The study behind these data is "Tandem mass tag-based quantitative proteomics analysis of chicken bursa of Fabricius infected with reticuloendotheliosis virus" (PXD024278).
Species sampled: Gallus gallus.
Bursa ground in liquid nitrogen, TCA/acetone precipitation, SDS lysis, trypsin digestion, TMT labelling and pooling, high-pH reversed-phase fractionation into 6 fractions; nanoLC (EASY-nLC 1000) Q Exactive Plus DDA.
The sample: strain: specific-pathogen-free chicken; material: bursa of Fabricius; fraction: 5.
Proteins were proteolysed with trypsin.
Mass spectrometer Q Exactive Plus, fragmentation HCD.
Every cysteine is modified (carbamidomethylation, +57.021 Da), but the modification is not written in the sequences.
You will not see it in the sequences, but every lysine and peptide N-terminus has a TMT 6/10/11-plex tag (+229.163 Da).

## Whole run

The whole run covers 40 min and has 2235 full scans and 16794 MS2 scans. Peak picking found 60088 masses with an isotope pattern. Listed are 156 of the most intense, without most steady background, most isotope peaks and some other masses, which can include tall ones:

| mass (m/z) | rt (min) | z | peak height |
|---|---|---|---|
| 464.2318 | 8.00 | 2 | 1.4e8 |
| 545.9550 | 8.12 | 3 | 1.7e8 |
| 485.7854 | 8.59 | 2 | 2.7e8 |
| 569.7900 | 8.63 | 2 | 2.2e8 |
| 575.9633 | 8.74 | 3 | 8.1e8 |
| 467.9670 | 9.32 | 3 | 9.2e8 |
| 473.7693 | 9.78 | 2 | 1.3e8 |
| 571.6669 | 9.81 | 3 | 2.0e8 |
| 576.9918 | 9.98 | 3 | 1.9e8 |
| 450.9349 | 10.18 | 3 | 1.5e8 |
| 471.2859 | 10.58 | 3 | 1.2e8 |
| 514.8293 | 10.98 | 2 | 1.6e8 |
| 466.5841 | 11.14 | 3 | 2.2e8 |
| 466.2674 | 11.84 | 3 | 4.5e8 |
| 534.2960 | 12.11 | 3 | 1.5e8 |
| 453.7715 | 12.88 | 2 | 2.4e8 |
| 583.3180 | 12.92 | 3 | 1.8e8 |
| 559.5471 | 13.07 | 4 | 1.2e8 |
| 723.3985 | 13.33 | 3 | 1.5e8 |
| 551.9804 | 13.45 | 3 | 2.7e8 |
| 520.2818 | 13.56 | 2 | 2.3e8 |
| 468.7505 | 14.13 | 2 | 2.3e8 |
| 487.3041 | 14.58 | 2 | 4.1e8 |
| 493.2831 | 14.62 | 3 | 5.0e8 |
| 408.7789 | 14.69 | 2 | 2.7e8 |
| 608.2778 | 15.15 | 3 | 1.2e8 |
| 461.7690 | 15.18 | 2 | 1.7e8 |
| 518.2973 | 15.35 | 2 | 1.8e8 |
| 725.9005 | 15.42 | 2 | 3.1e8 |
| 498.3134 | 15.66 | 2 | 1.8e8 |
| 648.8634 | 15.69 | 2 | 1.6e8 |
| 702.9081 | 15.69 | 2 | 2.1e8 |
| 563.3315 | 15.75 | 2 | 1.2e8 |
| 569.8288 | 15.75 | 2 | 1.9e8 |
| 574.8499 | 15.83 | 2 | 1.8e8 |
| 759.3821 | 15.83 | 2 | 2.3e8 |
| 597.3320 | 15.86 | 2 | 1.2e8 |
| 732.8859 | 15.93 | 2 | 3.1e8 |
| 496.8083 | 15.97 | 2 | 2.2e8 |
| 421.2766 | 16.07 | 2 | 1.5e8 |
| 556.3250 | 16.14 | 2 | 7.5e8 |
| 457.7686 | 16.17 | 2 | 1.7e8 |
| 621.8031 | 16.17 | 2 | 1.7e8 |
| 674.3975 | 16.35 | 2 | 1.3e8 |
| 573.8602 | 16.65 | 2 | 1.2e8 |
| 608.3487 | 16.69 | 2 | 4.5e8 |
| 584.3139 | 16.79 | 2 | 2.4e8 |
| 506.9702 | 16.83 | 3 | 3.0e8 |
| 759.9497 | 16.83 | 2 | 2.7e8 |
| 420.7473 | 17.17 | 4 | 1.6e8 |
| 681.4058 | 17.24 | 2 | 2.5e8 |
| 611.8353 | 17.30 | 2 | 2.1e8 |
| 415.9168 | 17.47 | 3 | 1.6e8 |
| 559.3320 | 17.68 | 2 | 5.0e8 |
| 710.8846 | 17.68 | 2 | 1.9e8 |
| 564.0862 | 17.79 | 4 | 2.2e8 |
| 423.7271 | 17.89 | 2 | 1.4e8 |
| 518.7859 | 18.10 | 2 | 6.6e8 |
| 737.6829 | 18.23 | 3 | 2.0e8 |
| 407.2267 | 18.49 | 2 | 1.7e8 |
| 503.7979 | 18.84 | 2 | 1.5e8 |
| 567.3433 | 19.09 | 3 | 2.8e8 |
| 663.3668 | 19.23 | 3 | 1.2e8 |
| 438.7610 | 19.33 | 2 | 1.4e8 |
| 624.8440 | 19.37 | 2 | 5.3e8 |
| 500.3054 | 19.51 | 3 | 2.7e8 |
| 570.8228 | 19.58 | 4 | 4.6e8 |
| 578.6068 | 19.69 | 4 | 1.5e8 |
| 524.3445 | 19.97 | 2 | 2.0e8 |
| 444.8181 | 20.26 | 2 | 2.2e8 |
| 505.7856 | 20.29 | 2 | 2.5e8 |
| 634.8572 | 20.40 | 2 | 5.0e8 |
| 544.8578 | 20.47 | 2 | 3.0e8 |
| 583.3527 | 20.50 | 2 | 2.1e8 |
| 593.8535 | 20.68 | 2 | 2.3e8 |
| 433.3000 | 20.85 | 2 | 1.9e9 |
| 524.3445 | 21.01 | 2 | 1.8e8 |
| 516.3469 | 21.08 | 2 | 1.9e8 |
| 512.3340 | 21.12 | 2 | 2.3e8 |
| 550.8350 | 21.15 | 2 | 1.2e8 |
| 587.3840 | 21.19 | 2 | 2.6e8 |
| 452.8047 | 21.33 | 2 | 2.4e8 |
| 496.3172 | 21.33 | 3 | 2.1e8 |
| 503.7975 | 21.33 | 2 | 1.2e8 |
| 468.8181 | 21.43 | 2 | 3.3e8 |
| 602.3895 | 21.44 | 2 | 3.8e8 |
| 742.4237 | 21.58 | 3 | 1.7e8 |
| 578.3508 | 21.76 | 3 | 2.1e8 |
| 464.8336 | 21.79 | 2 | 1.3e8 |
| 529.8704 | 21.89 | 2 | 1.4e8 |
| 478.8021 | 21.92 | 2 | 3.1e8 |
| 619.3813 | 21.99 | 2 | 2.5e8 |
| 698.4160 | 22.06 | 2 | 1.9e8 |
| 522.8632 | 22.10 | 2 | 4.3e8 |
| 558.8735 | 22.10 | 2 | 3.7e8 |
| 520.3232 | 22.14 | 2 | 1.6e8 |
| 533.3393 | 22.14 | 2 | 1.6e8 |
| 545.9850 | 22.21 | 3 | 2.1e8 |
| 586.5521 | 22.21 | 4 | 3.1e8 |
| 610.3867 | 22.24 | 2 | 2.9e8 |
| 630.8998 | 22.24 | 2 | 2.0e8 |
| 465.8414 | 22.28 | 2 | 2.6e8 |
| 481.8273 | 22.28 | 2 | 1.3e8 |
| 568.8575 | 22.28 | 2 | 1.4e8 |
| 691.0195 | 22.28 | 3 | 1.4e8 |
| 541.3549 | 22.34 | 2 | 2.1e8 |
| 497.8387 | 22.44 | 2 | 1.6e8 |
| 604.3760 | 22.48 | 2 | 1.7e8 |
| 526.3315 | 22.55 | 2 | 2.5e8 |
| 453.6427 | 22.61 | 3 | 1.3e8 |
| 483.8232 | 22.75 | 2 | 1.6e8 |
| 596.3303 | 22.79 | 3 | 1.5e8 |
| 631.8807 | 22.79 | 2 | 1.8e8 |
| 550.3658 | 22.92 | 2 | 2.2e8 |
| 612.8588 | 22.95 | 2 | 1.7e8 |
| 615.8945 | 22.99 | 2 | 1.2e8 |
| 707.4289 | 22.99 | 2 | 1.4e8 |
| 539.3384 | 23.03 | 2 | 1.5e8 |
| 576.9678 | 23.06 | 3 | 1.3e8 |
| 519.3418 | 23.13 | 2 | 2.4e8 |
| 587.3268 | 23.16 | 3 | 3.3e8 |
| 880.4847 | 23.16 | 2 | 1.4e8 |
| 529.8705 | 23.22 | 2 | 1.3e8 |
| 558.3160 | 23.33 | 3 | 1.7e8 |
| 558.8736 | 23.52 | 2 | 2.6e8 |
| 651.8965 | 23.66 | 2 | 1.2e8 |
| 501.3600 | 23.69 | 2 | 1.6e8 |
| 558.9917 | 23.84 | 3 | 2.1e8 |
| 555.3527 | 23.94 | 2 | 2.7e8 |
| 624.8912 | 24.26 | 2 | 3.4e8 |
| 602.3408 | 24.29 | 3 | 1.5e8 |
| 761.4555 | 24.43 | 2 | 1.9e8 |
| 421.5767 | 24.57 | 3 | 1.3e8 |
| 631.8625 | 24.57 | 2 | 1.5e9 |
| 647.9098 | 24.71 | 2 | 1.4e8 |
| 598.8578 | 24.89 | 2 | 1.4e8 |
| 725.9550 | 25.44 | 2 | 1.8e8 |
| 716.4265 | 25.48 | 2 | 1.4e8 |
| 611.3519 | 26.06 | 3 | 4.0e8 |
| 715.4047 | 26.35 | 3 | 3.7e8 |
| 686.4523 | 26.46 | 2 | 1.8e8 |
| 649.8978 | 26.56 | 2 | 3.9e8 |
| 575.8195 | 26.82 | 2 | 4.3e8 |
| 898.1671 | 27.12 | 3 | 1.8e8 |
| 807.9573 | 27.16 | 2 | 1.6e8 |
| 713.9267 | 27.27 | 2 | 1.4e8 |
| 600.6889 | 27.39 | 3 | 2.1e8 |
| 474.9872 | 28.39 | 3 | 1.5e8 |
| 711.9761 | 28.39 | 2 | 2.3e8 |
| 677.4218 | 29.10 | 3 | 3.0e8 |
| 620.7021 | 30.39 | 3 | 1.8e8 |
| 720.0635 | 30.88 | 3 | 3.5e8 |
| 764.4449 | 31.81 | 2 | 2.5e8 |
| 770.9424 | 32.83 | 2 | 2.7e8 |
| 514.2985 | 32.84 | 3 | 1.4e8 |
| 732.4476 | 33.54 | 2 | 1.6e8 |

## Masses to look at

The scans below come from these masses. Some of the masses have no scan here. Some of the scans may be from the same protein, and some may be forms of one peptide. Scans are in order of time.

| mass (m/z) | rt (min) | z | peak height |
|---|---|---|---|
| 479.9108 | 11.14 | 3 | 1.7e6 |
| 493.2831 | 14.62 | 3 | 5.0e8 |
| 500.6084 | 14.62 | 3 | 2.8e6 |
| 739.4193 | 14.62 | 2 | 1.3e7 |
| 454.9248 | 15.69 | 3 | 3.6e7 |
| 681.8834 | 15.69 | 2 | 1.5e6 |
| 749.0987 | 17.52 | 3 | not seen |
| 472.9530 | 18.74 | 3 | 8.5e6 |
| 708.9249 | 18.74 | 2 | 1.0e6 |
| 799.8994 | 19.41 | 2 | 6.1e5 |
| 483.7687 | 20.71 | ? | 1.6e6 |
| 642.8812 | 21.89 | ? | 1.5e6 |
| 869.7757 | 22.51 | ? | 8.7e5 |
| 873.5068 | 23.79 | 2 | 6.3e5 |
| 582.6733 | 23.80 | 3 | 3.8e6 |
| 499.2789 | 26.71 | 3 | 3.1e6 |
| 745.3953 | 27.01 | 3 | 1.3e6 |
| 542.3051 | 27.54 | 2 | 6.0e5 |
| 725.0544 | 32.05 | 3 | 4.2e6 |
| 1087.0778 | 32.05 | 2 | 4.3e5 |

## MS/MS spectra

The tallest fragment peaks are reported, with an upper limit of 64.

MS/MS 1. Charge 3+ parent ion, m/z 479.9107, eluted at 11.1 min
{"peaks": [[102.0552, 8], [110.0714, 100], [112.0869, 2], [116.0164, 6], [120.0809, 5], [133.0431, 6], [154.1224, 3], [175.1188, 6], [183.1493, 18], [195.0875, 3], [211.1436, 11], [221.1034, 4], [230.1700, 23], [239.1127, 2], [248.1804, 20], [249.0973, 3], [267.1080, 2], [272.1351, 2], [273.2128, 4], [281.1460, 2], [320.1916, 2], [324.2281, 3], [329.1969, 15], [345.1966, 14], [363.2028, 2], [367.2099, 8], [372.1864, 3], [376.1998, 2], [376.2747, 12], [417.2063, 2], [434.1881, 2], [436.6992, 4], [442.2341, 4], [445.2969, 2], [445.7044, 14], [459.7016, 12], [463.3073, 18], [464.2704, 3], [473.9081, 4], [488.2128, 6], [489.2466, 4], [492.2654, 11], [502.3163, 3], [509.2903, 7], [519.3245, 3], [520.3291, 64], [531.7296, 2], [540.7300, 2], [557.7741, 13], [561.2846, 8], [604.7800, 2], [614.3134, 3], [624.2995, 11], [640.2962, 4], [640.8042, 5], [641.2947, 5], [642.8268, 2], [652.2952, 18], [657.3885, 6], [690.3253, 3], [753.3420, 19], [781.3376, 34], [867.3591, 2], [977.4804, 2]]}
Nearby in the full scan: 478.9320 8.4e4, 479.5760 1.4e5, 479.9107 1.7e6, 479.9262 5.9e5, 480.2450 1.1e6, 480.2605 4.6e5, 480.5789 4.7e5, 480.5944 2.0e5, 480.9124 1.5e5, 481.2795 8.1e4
Interpretation: DFCEHGSK
Reliability: 99%
Protein: E3 ubiquitin-protein ligase (HECTD1, A0A8V0XV28)
Assigned peaks: 102.0552 imm(E), 110.0714 imm(H), 120.0809 imm(F), 133.0431 imm(C(cam)), 195.0875 internal-HG, 230.1700 cleaved tag, 239.1127 internal-EH-CO, 249.0973 internal-EH-H2O, 267.1080 internal-EH, 320.1916 y4-H2O 2+, 329.1969 y4 2+, 345.1966 b1, 376.2747 y1, 445.2969 y2-H2O, 459.7016 b5 2+, 463.3073 y2, 464.2704 a2, 473.9081 prec-H2O 3+, 488.2128 b6 2+, 492.2654 b2, 502.3163 y3-H2O, 520.3291 y3, 531.7296 b7 2+, 624.2995 a3, 652.2952 b3, 657.3885 y4, 753.3420 a4, 781.3376 b4

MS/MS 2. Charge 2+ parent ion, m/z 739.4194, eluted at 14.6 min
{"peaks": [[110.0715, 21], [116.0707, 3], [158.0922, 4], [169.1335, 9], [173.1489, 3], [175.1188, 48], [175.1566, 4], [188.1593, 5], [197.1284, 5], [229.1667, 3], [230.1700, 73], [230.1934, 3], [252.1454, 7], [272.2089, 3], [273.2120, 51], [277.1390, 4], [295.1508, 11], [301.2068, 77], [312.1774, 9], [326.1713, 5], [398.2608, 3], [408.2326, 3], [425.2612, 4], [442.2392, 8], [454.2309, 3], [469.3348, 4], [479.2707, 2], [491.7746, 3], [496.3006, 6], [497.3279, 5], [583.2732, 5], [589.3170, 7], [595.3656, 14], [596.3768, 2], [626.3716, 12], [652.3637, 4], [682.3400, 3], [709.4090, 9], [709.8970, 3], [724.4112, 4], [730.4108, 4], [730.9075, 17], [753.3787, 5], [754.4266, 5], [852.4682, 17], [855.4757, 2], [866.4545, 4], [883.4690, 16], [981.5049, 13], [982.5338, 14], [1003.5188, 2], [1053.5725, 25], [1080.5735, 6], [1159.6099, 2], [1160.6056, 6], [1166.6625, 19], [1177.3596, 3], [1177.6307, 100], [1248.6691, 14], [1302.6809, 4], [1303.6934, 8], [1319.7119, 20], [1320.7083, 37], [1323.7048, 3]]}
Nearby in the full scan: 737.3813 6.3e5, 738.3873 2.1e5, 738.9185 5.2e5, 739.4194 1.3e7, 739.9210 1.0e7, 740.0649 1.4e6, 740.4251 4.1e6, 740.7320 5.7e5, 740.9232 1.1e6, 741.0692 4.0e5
Interpretation: APVEQEVAIHR
Reliability: 99%
Protein: Small ribosomal subunit protein uS10 (RPS20, F1NH93)
Assigned peaks: 110.0715 imm(H), 158.0922 y1-NH3, 169.1335 internal-PV-CO, 175.1188 y1, 197.1284 internal-PV, 230.1700 cleaved tag, 273.2120 a1, 295.1508 y2-NH3, 301.2068 b1, 312.1774 y2, 326.1713 internal-PVE, 398.2608 b2, 408.2326 y3-NH3, 425.2612 y3, 454.2309 internal-PVEQ, 469.3348 a3, 479.2707 y4-NH3, 496.3006 y4, 497.3279 b3, 583.2732 internal-PVEQE, 589.3170 y10 2+, 595.3656 y5, 626.3716 b4, 652.3637 b10 2+, 682.3400 internal-PVEQEV, 724.4112 y6, 730.4108 prec-H2O 2+, 730.9075 prec-NH3 2+, 754.4266 b5, 852.4682 y7, 855.4757 a6, 866.4545 b6-NH3, 883.4690 b6, 981.5049 y8, 982.5338 b7, 1053.5725 b8, 1080.5735 y9, 1159.6099 y10-H2O, 1160.6056 y10-NH3, 1166.6625 b9, 1177.6307 y10

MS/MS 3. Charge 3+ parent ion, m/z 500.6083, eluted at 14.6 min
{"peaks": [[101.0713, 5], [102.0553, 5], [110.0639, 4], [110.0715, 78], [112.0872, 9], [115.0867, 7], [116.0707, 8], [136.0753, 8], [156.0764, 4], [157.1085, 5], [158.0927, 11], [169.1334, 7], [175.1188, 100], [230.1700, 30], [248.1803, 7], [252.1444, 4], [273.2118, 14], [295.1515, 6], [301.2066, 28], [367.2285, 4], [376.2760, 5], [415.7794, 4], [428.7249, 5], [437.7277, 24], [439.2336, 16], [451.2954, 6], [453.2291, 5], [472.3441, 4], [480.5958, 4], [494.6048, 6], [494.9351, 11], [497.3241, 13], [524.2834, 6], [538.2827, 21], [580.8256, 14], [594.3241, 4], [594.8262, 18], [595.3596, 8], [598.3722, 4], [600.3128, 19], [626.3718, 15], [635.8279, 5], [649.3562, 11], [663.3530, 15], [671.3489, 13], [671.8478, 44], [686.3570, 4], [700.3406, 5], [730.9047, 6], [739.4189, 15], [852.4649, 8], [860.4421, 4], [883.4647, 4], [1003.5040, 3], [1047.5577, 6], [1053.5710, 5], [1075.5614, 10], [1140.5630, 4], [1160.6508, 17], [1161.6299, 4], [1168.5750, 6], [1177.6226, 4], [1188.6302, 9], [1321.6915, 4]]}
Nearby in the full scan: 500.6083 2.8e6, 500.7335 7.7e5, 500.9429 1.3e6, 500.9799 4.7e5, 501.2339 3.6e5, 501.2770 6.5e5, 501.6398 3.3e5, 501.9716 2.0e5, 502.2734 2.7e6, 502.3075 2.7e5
Compared with scan 2, the neutral mass is about 21.98 Da heavier. Recurring here: that scan's b1, b3, b4, y1 and y5. Moved by the same mass, divided by the ion's charge: scan 2's b8 to 1075.5614, b9 to 1188.6302, b10 2+ to 663.3530, y8 to 1003.5040, y10 2+ to 600.3128.
Interpretation: APVEQEVAIHR and a sodium ion in place of a proton (+21.982 Da), position not fixed by the fragments
Reliability: 90%
Protein: Small ribosomal subunit protein uS10 (RPS20, F1NH93)
Assigned peaks: 101.0713 imm(Q), 102.0553 imm(E), 110.0715 imm(H), 112.0872 imm(R-NH3), 157.1085 y1-H2O, 158.0927 y1-NH3, 175.1188 y1, 230.1700 cleaved tag, 273.2118 a1, 295.1515 y2-NH3, 301.2066 b1, 428.7249 y7-H2O 2+, 437.7277 y7 2+, 494.6048 prec-H2O 3+, 494.9351 prec-NH3 3+, 497.3241 b3, 595.3596 y5, 598.3722 a4, 600.3128 y10 2+, 626.3718 b4, 663.3530 b10 2+, 1003.5040 y8, 1047.5577 a8, 1075.5614 b8, 1160.6508 a9, 1188.6302 b9

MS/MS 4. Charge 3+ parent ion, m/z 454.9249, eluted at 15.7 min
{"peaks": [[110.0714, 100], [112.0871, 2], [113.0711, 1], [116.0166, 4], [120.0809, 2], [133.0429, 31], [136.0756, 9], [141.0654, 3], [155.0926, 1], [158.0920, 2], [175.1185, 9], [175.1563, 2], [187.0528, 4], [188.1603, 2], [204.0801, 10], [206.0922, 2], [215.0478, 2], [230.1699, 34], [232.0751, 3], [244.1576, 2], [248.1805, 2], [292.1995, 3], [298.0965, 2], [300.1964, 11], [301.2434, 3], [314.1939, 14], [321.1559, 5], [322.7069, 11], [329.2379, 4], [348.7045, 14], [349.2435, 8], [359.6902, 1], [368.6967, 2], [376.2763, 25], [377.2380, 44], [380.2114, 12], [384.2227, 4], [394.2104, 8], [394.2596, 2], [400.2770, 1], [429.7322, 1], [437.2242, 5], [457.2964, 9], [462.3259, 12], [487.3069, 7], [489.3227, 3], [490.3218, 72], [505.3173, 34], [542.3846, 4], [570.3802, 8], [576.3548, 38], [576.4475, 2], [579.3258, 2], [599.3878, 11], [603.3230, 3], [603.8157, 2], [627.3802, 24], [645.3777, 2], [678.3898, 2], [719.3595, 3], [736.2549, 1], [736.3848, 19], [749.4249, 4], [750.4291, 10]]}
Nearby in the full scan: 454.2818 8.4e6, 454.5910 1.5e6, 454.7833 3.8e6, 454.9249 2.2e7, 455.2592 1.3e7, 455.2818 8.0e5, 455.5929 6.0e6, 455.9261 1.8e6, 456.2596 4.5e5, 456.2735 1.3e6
Interpretation: FLHCAEK
Reliability: 99%
Protein: Activating signal cointegrator 1 complex subunit 3 (SNRNP200, A0A8V0Z655)
Assigned peaks: 110.0714 imm(H), 120.0809 imm(F), 133.0429 imm(C(cam)), 204.0801 internal-CA-CO, 230.1699 cleaved tag, 232.0751 internal-CA, 244.1576 y2-H2O 2+, 298.0965 internal-HC, 314.1939 b3 2+, 349.2435 a1, 359.6902 y4-H2O 2+, 368.6967 y4 2+, 376.2763 y1, 377.2380 b1, 394.2104 b4 2+, 429.7322 b5 2+, 437.2242 y5 2+, 462.3259 a2, 487.3069 y2-H2O, 490.3218 b2, 505.3173 y2, 576.3548 y3, 599.3878 a3, 627.3802 b3, 719.3595 y4-NH3, 736.3848 y4

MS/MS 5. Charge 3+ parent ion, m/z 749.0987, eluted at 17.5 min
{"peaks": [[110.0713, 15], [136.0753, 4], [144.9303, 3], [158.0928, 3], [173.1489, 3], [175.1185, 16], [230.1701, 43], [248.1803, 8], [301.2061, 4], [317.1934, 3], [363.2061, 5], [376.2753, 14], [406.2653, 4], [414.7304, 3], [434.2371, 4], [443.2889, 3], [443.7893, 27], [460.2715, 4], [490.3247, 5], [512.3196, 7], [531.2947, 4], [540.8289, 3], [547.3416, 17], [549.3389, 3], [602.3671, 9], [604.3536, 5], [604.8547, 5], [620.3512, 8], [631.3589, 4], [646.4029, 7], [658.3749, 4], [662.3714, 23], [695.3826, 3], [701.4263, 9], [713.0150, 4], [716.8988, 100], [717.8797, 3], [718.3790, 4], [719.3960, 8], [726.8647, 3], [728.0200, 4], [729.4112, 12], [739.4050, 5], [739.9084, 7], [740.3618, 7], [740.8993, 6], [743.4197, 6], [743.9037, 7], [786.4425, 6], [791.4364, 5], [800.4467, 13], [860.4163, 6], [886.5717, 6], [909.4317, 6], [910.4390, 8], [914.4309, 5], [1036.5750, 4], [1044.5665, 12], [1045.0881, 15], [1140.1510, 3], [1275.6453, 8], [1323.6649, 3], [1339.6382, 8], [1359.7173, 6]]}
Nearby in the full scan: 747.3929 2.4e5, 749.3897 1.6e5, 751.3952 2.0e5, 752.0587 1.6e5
Interpretation: ALKDHGQDYLVGNK
Reliability: 99%
Protein: Glutathione S-transferase (Q08393)
Assigned peaks: 110.0713 imm(H), 136.0753 imm(Y), 230.1701 cleaved tag, 301.2061 b1, 376.2753 y1, 443.7893 b4 2+, 512.3196 b5 2+, 540.8289 b6 2+, 547.3416 y3, 604.8547 b7 2+, 646.4029 y4, 662.3714 b8 2+, 743.4197 prec-NH3 3+, 743.9037 b9 2+, 791.4364 b10-H2O 2+, 800.4467 b10 2+, 886.5717 b4, 1359.7173 y10

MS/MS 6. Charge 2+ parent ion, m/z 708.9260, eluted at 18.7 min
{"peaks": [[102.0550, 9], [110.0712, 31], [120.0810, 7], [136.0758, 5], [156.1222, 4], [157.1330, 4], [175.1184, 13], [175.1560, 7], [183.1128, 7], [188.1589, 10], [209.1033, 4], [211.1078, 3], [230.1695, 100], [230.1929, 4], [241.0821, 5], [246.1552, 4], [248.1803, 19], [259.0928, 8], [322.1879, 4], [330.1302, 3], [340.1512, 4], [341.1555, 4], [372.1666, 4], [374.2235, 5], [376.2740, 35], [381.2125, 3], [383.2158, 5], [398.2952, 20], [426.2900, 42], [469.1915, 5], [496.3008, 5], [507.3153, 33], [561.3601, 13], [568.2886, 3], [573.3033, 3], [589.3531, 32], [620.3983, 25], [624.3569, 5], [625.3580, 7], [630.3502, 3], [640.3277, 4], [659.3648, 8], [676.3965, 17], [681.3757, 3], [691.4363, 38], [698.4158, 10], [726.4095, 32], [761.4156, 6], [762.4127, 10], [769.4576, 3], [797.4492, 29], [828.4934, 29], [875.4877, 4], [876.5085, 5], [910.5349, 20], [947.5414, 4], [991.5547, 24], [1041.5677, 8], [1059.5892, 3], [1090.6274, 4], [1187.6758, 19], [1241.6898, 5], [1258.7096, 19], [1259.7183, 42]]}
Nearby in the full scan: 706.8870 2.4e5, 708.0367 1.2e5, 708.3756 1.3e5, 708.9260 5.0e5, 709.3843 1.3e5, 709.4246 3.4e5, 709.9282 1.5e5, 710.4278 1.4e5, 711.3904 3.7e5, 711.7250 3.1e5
Interpretation: PVYHAIMK
Reliability: 99%
Protein: Activating signal cointegrator 1 complex subunit 3 (SNRNP200, A0A8V0Z655)
Assigned peaks: 110.0712 imm(H), 136.0758 imm(Y), 209.1033 internal-HA, 230.1695 cleaved tag, 322.1879 internal-HAI, 372.1666 internal-YHA, 376.2740 y1, 398.2952 a2, 426.2900 b2, 507.3153 y2, 561.3601 a3, 589.3531 b3, 620.3983 y3, 691.4363 y4, 698.4158 a4, 726.4095 b4, 769.4576 a5, 797.4492 b5, 828.4934 y5, 910.5349 b6, 991.5547 y6, 1041.5677 b7, 1090.6274 y7

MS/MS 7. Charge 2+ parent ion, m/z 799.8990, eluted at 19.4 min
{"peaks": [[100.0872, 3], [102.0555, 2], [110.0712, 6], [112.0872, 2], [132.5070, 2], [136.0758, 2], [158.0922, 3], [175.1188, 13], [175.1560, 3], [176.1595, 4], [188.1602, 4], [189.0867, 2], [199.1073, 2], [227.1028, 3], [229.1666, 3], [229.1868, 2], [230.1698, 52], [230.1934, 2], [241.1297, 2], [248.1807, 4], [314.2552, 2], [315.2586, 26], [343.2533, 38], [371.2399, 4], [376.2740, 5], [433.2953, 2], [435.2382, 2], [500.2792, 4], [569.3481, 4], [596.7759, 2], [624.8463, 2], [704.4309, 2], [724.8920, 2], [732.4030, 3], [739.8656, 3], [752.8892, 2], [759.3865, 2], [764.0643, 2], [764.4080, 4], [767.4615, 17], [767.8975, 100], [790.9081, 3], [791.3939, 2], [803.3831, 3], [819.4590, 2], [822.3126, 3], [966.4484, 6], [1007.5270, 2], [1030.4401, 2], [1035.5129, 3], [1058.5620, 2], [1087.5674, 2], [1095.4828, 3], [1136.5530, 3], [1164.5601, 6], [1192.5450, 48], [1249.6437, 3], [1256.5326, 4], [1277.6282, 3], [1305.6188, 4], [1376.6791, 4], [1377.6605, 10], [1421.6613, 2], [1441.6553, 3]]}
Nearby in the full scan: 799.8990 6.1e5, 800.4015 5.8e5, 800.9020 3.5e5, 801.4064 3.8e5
Interpretation: LPEYSSEEIM[Oxidation]R
Reliability: 99%
Protein: E3 ubiquitin-protein ligase (HECTD1, A0A8V0XV28)
Assigned peaks: 102.0555 imm(E), 112.0872 imm(R-NH3), 136.0758 imm(Y), 158.0922 y1-NH3, 175.1188 y1, 230.1698 cleaved tag, 315.2586 a1, 343.2533 b1, 371.2399 y3-CH4SO, 435.2382 y3, 500.2792 y4-CH4SO, 569.3481 b3, 732.4030 b4, 767.8975 prec-CH4SO 2+, 790.9081 prec-H2O 2+, 791.3939 prec-NH3 2+, 803.3831 y7-CH4SO, 819.4590 b5, 966.4484 y8-CH4SO, 1007.5270 a7, 1030.4401 y8, 1035.5129 b7, 1164.5601 b8, 1192.5450 y10-CH4SO, 1249.6437 a9, 1256.5326 y10, 1277.6282 b9

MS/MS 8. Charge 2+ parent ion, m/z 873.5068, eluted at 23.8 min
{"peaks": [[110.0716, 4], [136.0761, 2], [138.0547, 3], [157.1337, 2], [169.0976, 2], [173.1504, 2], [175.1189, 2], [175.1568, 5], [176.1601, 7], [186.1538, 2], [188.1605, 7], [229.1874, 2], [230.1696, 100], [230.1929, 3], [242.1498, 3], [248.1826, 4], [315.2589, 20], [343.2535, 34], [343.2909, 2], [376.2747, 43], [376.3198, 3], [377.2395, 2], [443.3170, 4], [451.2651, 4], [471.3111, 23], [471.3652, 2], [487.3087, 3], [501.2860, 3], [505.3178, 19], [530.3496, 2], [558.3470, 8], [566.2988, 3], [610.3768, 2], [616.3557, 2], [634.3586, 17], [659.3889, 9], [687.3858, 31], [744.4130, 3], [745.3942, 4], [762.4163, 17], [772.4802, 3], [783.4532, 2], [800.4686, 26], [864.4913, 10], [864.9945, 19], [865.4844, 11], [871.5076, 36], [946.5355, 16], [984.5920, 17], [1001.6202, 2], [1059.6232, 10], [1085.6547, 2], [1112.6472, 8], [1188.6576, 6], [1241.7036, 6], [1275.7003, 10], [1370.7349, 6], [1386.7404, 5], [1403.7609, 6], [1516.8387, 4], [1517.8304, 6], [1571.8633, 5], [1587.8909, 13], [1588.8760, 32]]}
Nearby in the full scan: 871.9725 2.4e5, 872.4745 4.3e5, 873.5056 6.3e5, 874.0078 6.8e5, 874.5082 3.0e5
Interpretation: LQSELALQEEK
Reliability: 99%
Protein: Adaptor related protein complex 1 associated regulatory protein (AP1AR, A0A8V0XBT2)
Assigned peaks: 230.1696 cleaved tag, 242.1498 internal-LQ, 315.2589 a1, 343.2535 b1, 376.2747 y1, 443.3170 a2, 471.3111 b2, 487.3087 y2-H2O, 505.3178 y2, 530.3496 a3, 558.3470 b3, 634.3586 y3, 659.3889 a4, 687.3858 b4, 744.4130 y4-H2O, 745.3942 y4-NH3, 762.4163 y4, 772.4802 a5, 800.4686 b5, 864.4913 prec-H2O 2+, 864.9945 prec-NH3 2+, 871.5076 b6, 946.5355 y6, 984.5920 b7, 1059.6232 y7, 1112.6472 b8, 1188.6576 y8, 1275.7003 y9, 1370.7349 b10, 1386.7404 y10-NH3, 1403.7609 y10

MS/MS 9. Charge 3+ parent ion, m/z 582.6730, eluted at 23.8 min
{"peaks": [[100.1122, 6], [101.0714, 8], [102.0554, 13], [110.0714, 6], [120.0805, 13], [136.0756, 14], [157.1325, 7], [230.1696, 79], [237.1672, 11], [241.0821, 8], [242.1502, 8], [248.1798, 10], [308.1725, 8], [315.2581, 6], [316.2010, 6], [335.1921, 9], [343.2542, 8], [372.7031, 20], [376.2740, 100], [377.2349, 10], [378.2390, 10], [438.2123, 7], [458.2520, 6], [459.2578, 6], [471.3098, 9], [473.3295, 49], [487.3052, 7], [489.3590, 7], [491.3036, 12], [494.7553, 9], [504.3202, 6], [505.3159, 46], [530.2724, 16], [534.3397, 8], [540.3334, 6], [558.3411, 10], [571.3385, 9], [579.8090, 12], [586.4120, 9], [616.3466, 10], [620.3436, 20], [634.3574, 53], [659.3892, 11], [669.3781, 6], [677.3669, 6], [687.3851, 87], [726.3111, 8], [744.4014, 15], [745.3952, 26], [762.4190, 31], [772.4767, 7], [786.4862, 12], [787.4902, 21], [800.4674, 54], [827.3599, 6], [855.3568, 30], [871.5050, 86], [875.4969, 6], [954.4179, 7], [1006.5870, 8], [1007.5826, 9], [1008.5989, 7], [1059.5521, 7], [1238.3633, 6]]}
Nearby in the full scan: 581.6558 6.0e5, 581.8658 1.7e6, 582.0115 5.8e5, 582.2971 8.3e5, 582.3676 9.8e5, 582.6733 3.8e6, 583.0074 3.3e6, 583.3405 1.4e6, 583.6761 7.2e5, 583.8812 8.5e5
Same neutral mass as scan 8, in a different charge state and at about the same time. The peaks in common include that scan's b3, b4, b5, b6, y1, y2, y3 and y4.
Interpretation: LQSELALQEEK
Reliability: 99%
Protein: Adaptor related protein complex 1 associated regulatory protein (AP1AR, A0A8V0XBT2)
Assigned peaks: 101.0714 imm(Q), 102.0554 imm(E), 230.1696 cleaved tag, 242.1502 internal-LQ, 315.2581 a1, 343.2542 b1, 372.7031 y4-H2O 2+, 376.2740 y1, 471.3098 b2, 487.3052 y2-H2O, 505.3159 y2, 540.3334 b3-H2O, 558.3411 b3, 616.3466 y3-H2O, 634.3574 y3, 659.3892 a4, 669.3781 b4-H2O, 687.3851 b4, 744.4014 y4-H2O, 745.3952 y4-NH3, 762.4190 y4, 772.4767 a5, 800.4674 b5, 871.5050 b6, 875.4969 y5

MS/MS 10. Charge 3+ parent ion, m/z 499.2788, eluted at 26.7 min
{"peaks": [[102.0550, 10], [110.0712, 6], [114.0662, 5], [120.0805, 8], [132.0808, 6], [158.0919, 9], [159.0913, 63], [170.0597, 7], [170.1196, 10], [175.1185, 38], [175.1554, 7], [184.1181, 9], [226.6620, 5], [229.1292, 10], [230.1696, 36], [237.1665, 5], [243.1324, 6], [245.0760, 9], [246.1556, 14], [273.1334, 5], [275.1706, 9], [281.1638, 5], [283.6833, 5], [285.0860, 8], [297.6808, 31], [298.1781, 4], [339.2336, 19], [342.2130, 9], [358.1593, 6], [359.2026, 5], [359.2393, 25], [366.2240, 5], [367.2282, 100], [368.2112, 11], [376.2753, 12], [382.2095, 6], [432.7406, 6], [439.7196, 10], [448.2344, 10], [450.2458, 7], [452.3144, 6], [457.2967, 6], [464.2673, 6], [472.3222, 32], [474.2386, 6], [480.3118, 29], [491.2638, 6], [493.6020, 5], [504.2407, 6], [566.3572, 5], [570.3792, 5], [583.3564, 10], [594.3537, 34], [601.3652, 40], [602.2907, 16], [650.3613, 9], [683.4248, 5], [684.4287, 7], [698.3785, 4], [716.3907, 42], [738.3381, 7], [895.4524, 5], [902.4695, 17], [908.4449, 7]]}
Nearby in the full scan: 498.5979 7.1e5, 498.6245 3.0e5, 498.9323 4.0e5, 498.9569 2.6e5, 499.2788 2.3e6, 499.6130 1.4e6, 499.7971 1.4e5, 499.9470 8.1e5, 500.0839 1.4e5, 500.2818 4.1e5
Interpretation: HINWDELLAR
Reliability: 99%
Protein: Ribosomal protein S6 kinase (RCJMB04_4j14, Q5ZLW5)
Assigned peaks: 102.0550 imm(E), 110.0712 imm(H), 158.0919 y1-NH3, 159.0913 imm(W), 175.1185 y1, 184.1181 b1 2+, 229.1292 y2-NH3, 230.1696 cleaved tag, 243.1324 internal-EL, 245.0760 internal-DE, 246.1556 y2, 297.6808 b3 2+, 339.2336 a1, 342.2130 y3-NH3, 358.1593 internal-DEL, 359.2393 y3, 367.2282 b1, 382.2095 b4-NH3 2+, 439.7196 b5-NH3 2+, 448.2344 b5 2+, 452.3144 a2, 472.3222 y4, 480.3118 b2, 493.6020 prec-NH3 3+, 504.2407 b6-NH3 2+, 566.3572 a3, 583.3564 y5-H2O, 594.3537 b3, 601.3652 y5, 698.3785 y6-H2O, 716.3907 y6, 895.4524 b5, 902.4695 y7

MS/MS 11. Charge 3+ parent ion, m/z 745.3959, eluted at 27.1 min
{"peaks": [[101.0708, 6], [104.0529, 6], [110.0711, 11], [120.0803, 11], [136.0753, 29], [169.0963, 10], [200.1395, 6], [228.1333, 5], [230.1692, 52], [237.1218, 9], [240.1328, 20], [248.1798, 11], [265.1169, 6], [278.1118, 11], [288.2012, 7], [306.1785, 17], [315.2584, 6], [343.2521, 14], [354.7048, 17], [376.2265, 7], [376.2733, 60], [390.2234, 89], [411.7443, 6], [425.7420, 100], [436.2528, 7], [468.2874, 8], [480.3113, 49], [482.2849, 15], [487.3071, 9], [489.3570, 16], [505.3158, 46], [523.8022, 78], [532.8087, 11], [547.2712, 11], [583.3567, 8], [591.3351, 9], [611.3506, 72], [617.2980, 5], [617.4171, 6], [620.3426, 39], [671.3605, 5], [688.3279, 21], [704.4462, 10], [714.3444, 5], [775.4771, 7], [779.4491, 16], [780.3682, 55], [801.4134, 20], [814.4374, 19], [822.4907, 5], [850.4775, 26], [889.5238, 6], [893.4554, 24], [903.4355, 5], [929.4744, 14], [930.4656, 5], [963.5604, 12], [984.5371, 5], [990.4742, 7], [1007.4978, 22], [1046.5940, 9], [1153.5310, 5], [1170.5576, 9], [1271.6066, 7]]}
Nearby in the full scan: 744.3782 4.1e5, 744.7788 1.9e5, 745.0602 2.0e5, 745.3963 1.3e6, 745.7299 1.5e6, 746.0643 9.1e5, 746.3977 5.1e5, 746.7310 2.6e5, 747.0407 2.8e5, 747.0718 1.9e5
Interpretation: IHMPAALTYNLCDEK
Reliability: 99%
Protein: Choline dehydrogenase (CHDH, A0A8V1ADH7)
Assigned peaks: 104.0529 imm(M), 110.0711 imm(H), 136.0753 imm(Y), 169.0963 internal-PA, 200.1395 internal-NL-CO, 228.1333 internal-NL, 230.1692 cleaved tag, 237.1218 internal-TY-CO, 240.1328 internal-PAA, 265.1169 internal-TY, 278.1118 internal-YN, 306.1785 b3 2+, 315.2584 a1, 343.2521 b1, 354.7048 b4 2+, 376.2733 y1, 390.2234 b5 2+, 425.7420 b6 2+, 480.3113 b2, 482.2849 b7 2+, 487.3071 y2-H2O, 505.3158 y2, 523.8022 b8-H2O 2+, 532.8087 b8 2+, 583.3567 a3, 611.3506 b3, 620.3426 y3, 671.3605 b10 2+, 780.3682 y4, 850.4775 b6, 893.4554 y5, 963.5604 b7, 990.4742 y6-NH3, 1007.4978 y6, 1046.5940 b8-H2O, 1153.5310 y7-NH3, 1170.5576 y7, 1271.6066 y8

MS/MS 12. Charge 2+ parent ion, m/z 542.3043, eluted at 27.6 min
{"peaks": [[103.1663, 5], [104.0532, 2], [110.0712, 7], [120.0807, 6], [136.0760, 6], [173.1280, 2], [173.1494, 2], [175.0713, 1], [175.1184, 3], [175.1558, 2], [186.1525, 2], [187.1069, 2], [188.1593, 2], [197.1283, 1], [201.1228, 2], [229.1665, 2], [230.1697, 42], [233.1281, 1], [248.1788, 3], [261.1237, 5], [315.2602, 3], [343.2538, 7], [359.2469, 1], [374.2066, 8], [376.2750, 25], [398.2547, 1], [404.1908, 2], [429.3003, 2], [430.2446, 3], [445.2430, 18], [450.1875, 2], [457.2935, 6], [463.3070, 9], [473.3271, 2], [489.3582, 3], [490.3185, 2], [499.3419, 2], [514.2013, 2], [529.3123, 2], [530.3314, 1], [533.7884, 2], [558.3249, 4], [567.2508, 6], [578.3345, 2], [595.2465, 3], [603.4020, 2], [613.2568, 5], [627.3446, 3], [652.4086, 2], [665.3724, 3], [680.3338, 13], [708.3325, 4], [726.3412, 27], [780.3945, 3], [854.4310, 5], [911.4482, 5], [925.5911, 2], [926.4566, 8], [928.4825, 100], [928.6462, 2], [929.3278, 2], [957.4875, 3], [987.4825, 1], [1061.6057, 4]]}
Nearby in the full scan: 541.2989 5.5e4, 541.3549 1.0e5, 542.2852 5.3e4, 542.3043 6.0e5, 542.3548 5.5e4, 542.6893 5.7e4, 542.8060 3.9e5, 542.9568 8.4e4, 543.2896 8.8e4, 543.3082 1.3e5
Interpretation: unidentified

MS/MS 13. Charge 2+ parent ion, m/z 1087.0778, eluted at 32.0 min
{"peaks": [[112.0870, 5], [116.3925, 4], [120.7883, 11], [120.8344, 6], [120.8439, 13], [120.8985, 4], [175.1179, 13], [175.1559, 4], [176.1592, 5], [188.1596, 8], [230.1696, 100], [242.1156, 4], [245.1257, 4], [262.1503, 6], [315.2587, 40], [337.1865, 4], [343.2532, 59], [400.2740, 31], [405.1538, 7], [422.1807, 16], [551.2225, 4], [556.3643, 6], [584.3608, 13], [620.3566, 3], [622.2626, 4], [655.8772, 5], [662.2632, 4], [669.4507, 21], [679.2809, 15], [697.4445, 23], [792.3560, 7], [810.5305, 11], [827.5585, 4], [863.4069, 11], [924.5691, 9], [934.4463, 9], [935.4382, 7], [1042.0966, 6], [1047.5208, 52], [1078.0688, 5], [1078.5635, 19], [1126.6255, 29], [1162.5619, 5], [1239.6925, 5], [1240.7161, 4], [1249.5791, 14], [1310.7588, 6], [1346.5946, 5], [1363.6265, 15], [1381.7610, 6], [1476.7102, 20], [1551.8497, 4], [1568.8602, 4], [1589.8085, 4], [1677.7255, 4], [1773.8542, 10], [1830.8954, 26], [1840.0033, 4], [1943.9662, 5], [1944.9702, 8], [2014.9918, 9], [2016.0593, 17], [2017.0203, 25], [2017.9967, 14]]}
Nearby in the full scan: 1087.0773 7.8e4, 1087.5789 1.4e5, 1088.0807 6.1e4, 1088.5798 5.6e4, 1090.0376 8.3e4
Interpretation: IGPSILNSDLAALGAECSR
Reliability: 99%
Protein: Ribulose-phosphate 3-epimerase (RPEL1, A0A8V0Y4F2)
Assigned peaks: 112.0870 imm(R-NH3), 175.1179 y1, 230.1696 cleaved tag, 245.1257 y2-NH3, 262.1503 y2, 315.2587 a1, 343.2532 b1, 400.2740 b2, 405.1538 y3-NH3, 422.1807 y3, 551.2225 y4, 556.3643 a4, 584.3608 b4, 622.2626 y5, 662.2632 y6-NH3, 669.4507 a5, 679.2809 y6, 697.4445 b5, 792.3560 y7, 810.5305 b6, 863.4069 y8, 924.5691 b7, 934.4463 y9, 1047.5208 y10, 1078.0688 prec-H2O 2+, 1078.5635 prec-NH3 2+, 1126.6255 b9, 1162.5619 y11, 1239.6925 b10, 1249.5791 y12, 1310.7588 b11, 1346.5946 y13-NH3, 1363.6265 y13, 1476.7102 y14, 1589.8085 y15, 1773.8542 y17, 1830.8954 y18

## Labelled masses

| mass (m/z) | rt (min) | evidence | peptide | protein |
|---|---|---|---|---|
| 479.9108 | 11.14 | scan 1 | DFCEHGSK | HECTD1 |
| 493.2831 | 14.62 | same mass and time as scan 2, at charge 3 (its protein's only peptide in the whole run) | APVEQEVAIHR | RPS20 (rests on one peptide) |
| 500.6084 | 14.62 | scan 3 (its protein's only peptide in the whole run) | APVEQEVAIHR + a sodium ion in place of a proton (+21.982 Da) (site open) | RPS20 (rests on one peptide) |
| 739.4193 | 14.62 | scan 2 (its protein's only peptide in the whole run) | APVEQEVAIHR | RPS20 (rests on one peptide) |
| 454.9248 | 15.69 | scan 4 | FLHCAEK | SNRNP200 |
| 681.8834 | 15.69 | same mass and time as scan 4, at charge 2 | FLHCAEK | SNRNP200 |
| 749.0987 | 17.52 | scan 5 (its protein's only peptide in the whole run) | ALKDHGQDYLVGNK | Glutathione S-transferase (Q08393) (rests on one peptide) |
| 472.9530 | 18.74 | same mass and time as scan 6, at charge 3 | PVYHAIMK | SNRNP200 |
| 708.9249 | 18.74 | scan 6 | PVYHAIMK | SNRNP200 |
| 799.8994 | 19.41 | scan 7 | LPEYSSEEIM[Oxidation]R | HECTD1 |
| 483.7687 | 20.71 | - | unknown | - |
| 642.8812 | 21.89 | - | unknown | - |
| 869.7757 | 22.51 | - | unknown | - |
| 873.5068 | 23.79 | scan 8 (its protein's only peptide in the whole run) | LQSELALQEEK | AP1AR (rests on one peptide) |
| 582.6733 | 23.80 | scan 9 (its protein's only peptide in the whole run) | LQSELALQEEK | AP1AR (rests on one peptide) |
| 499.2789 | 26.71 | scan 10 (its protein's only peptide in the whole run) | HINWDELLAR | Ribosomal protein S6 kinase (Q5ZLW5) (rests on one peptide) |
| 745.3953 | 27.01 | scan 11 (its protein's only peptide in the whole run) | IHMPAALTYNLCDEK | CHDH (rests on one peptide) |
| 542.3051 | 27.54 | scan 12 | unknown | - |
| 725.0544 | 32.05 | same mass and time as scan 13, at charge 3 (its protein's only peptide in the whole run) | IGPSILNSDLAALGAECSR | RPEL1 (rests on one peptide) |
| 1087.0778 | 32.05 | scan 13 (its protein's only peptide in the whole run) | IGPSILNSDLAALGAECSR | RPEL1 (rests on one peptide) |

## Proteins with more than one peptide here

- Scans 1 and 7: 2 peptides of E3 ubiquitin-protein ligase (HECTD1, A0A8V0XV28). These scans cover residues 1927-1934 and 2560-2570 of its 2585 residues.
- Scans 4 and 6: 2 peptides of Activating signal cointegrator 1 complex subunit 3 (SNRNP200, A0A8V0Z655). These scans cover residues 1545-1552 and 1589-1595 of its 2109 residues.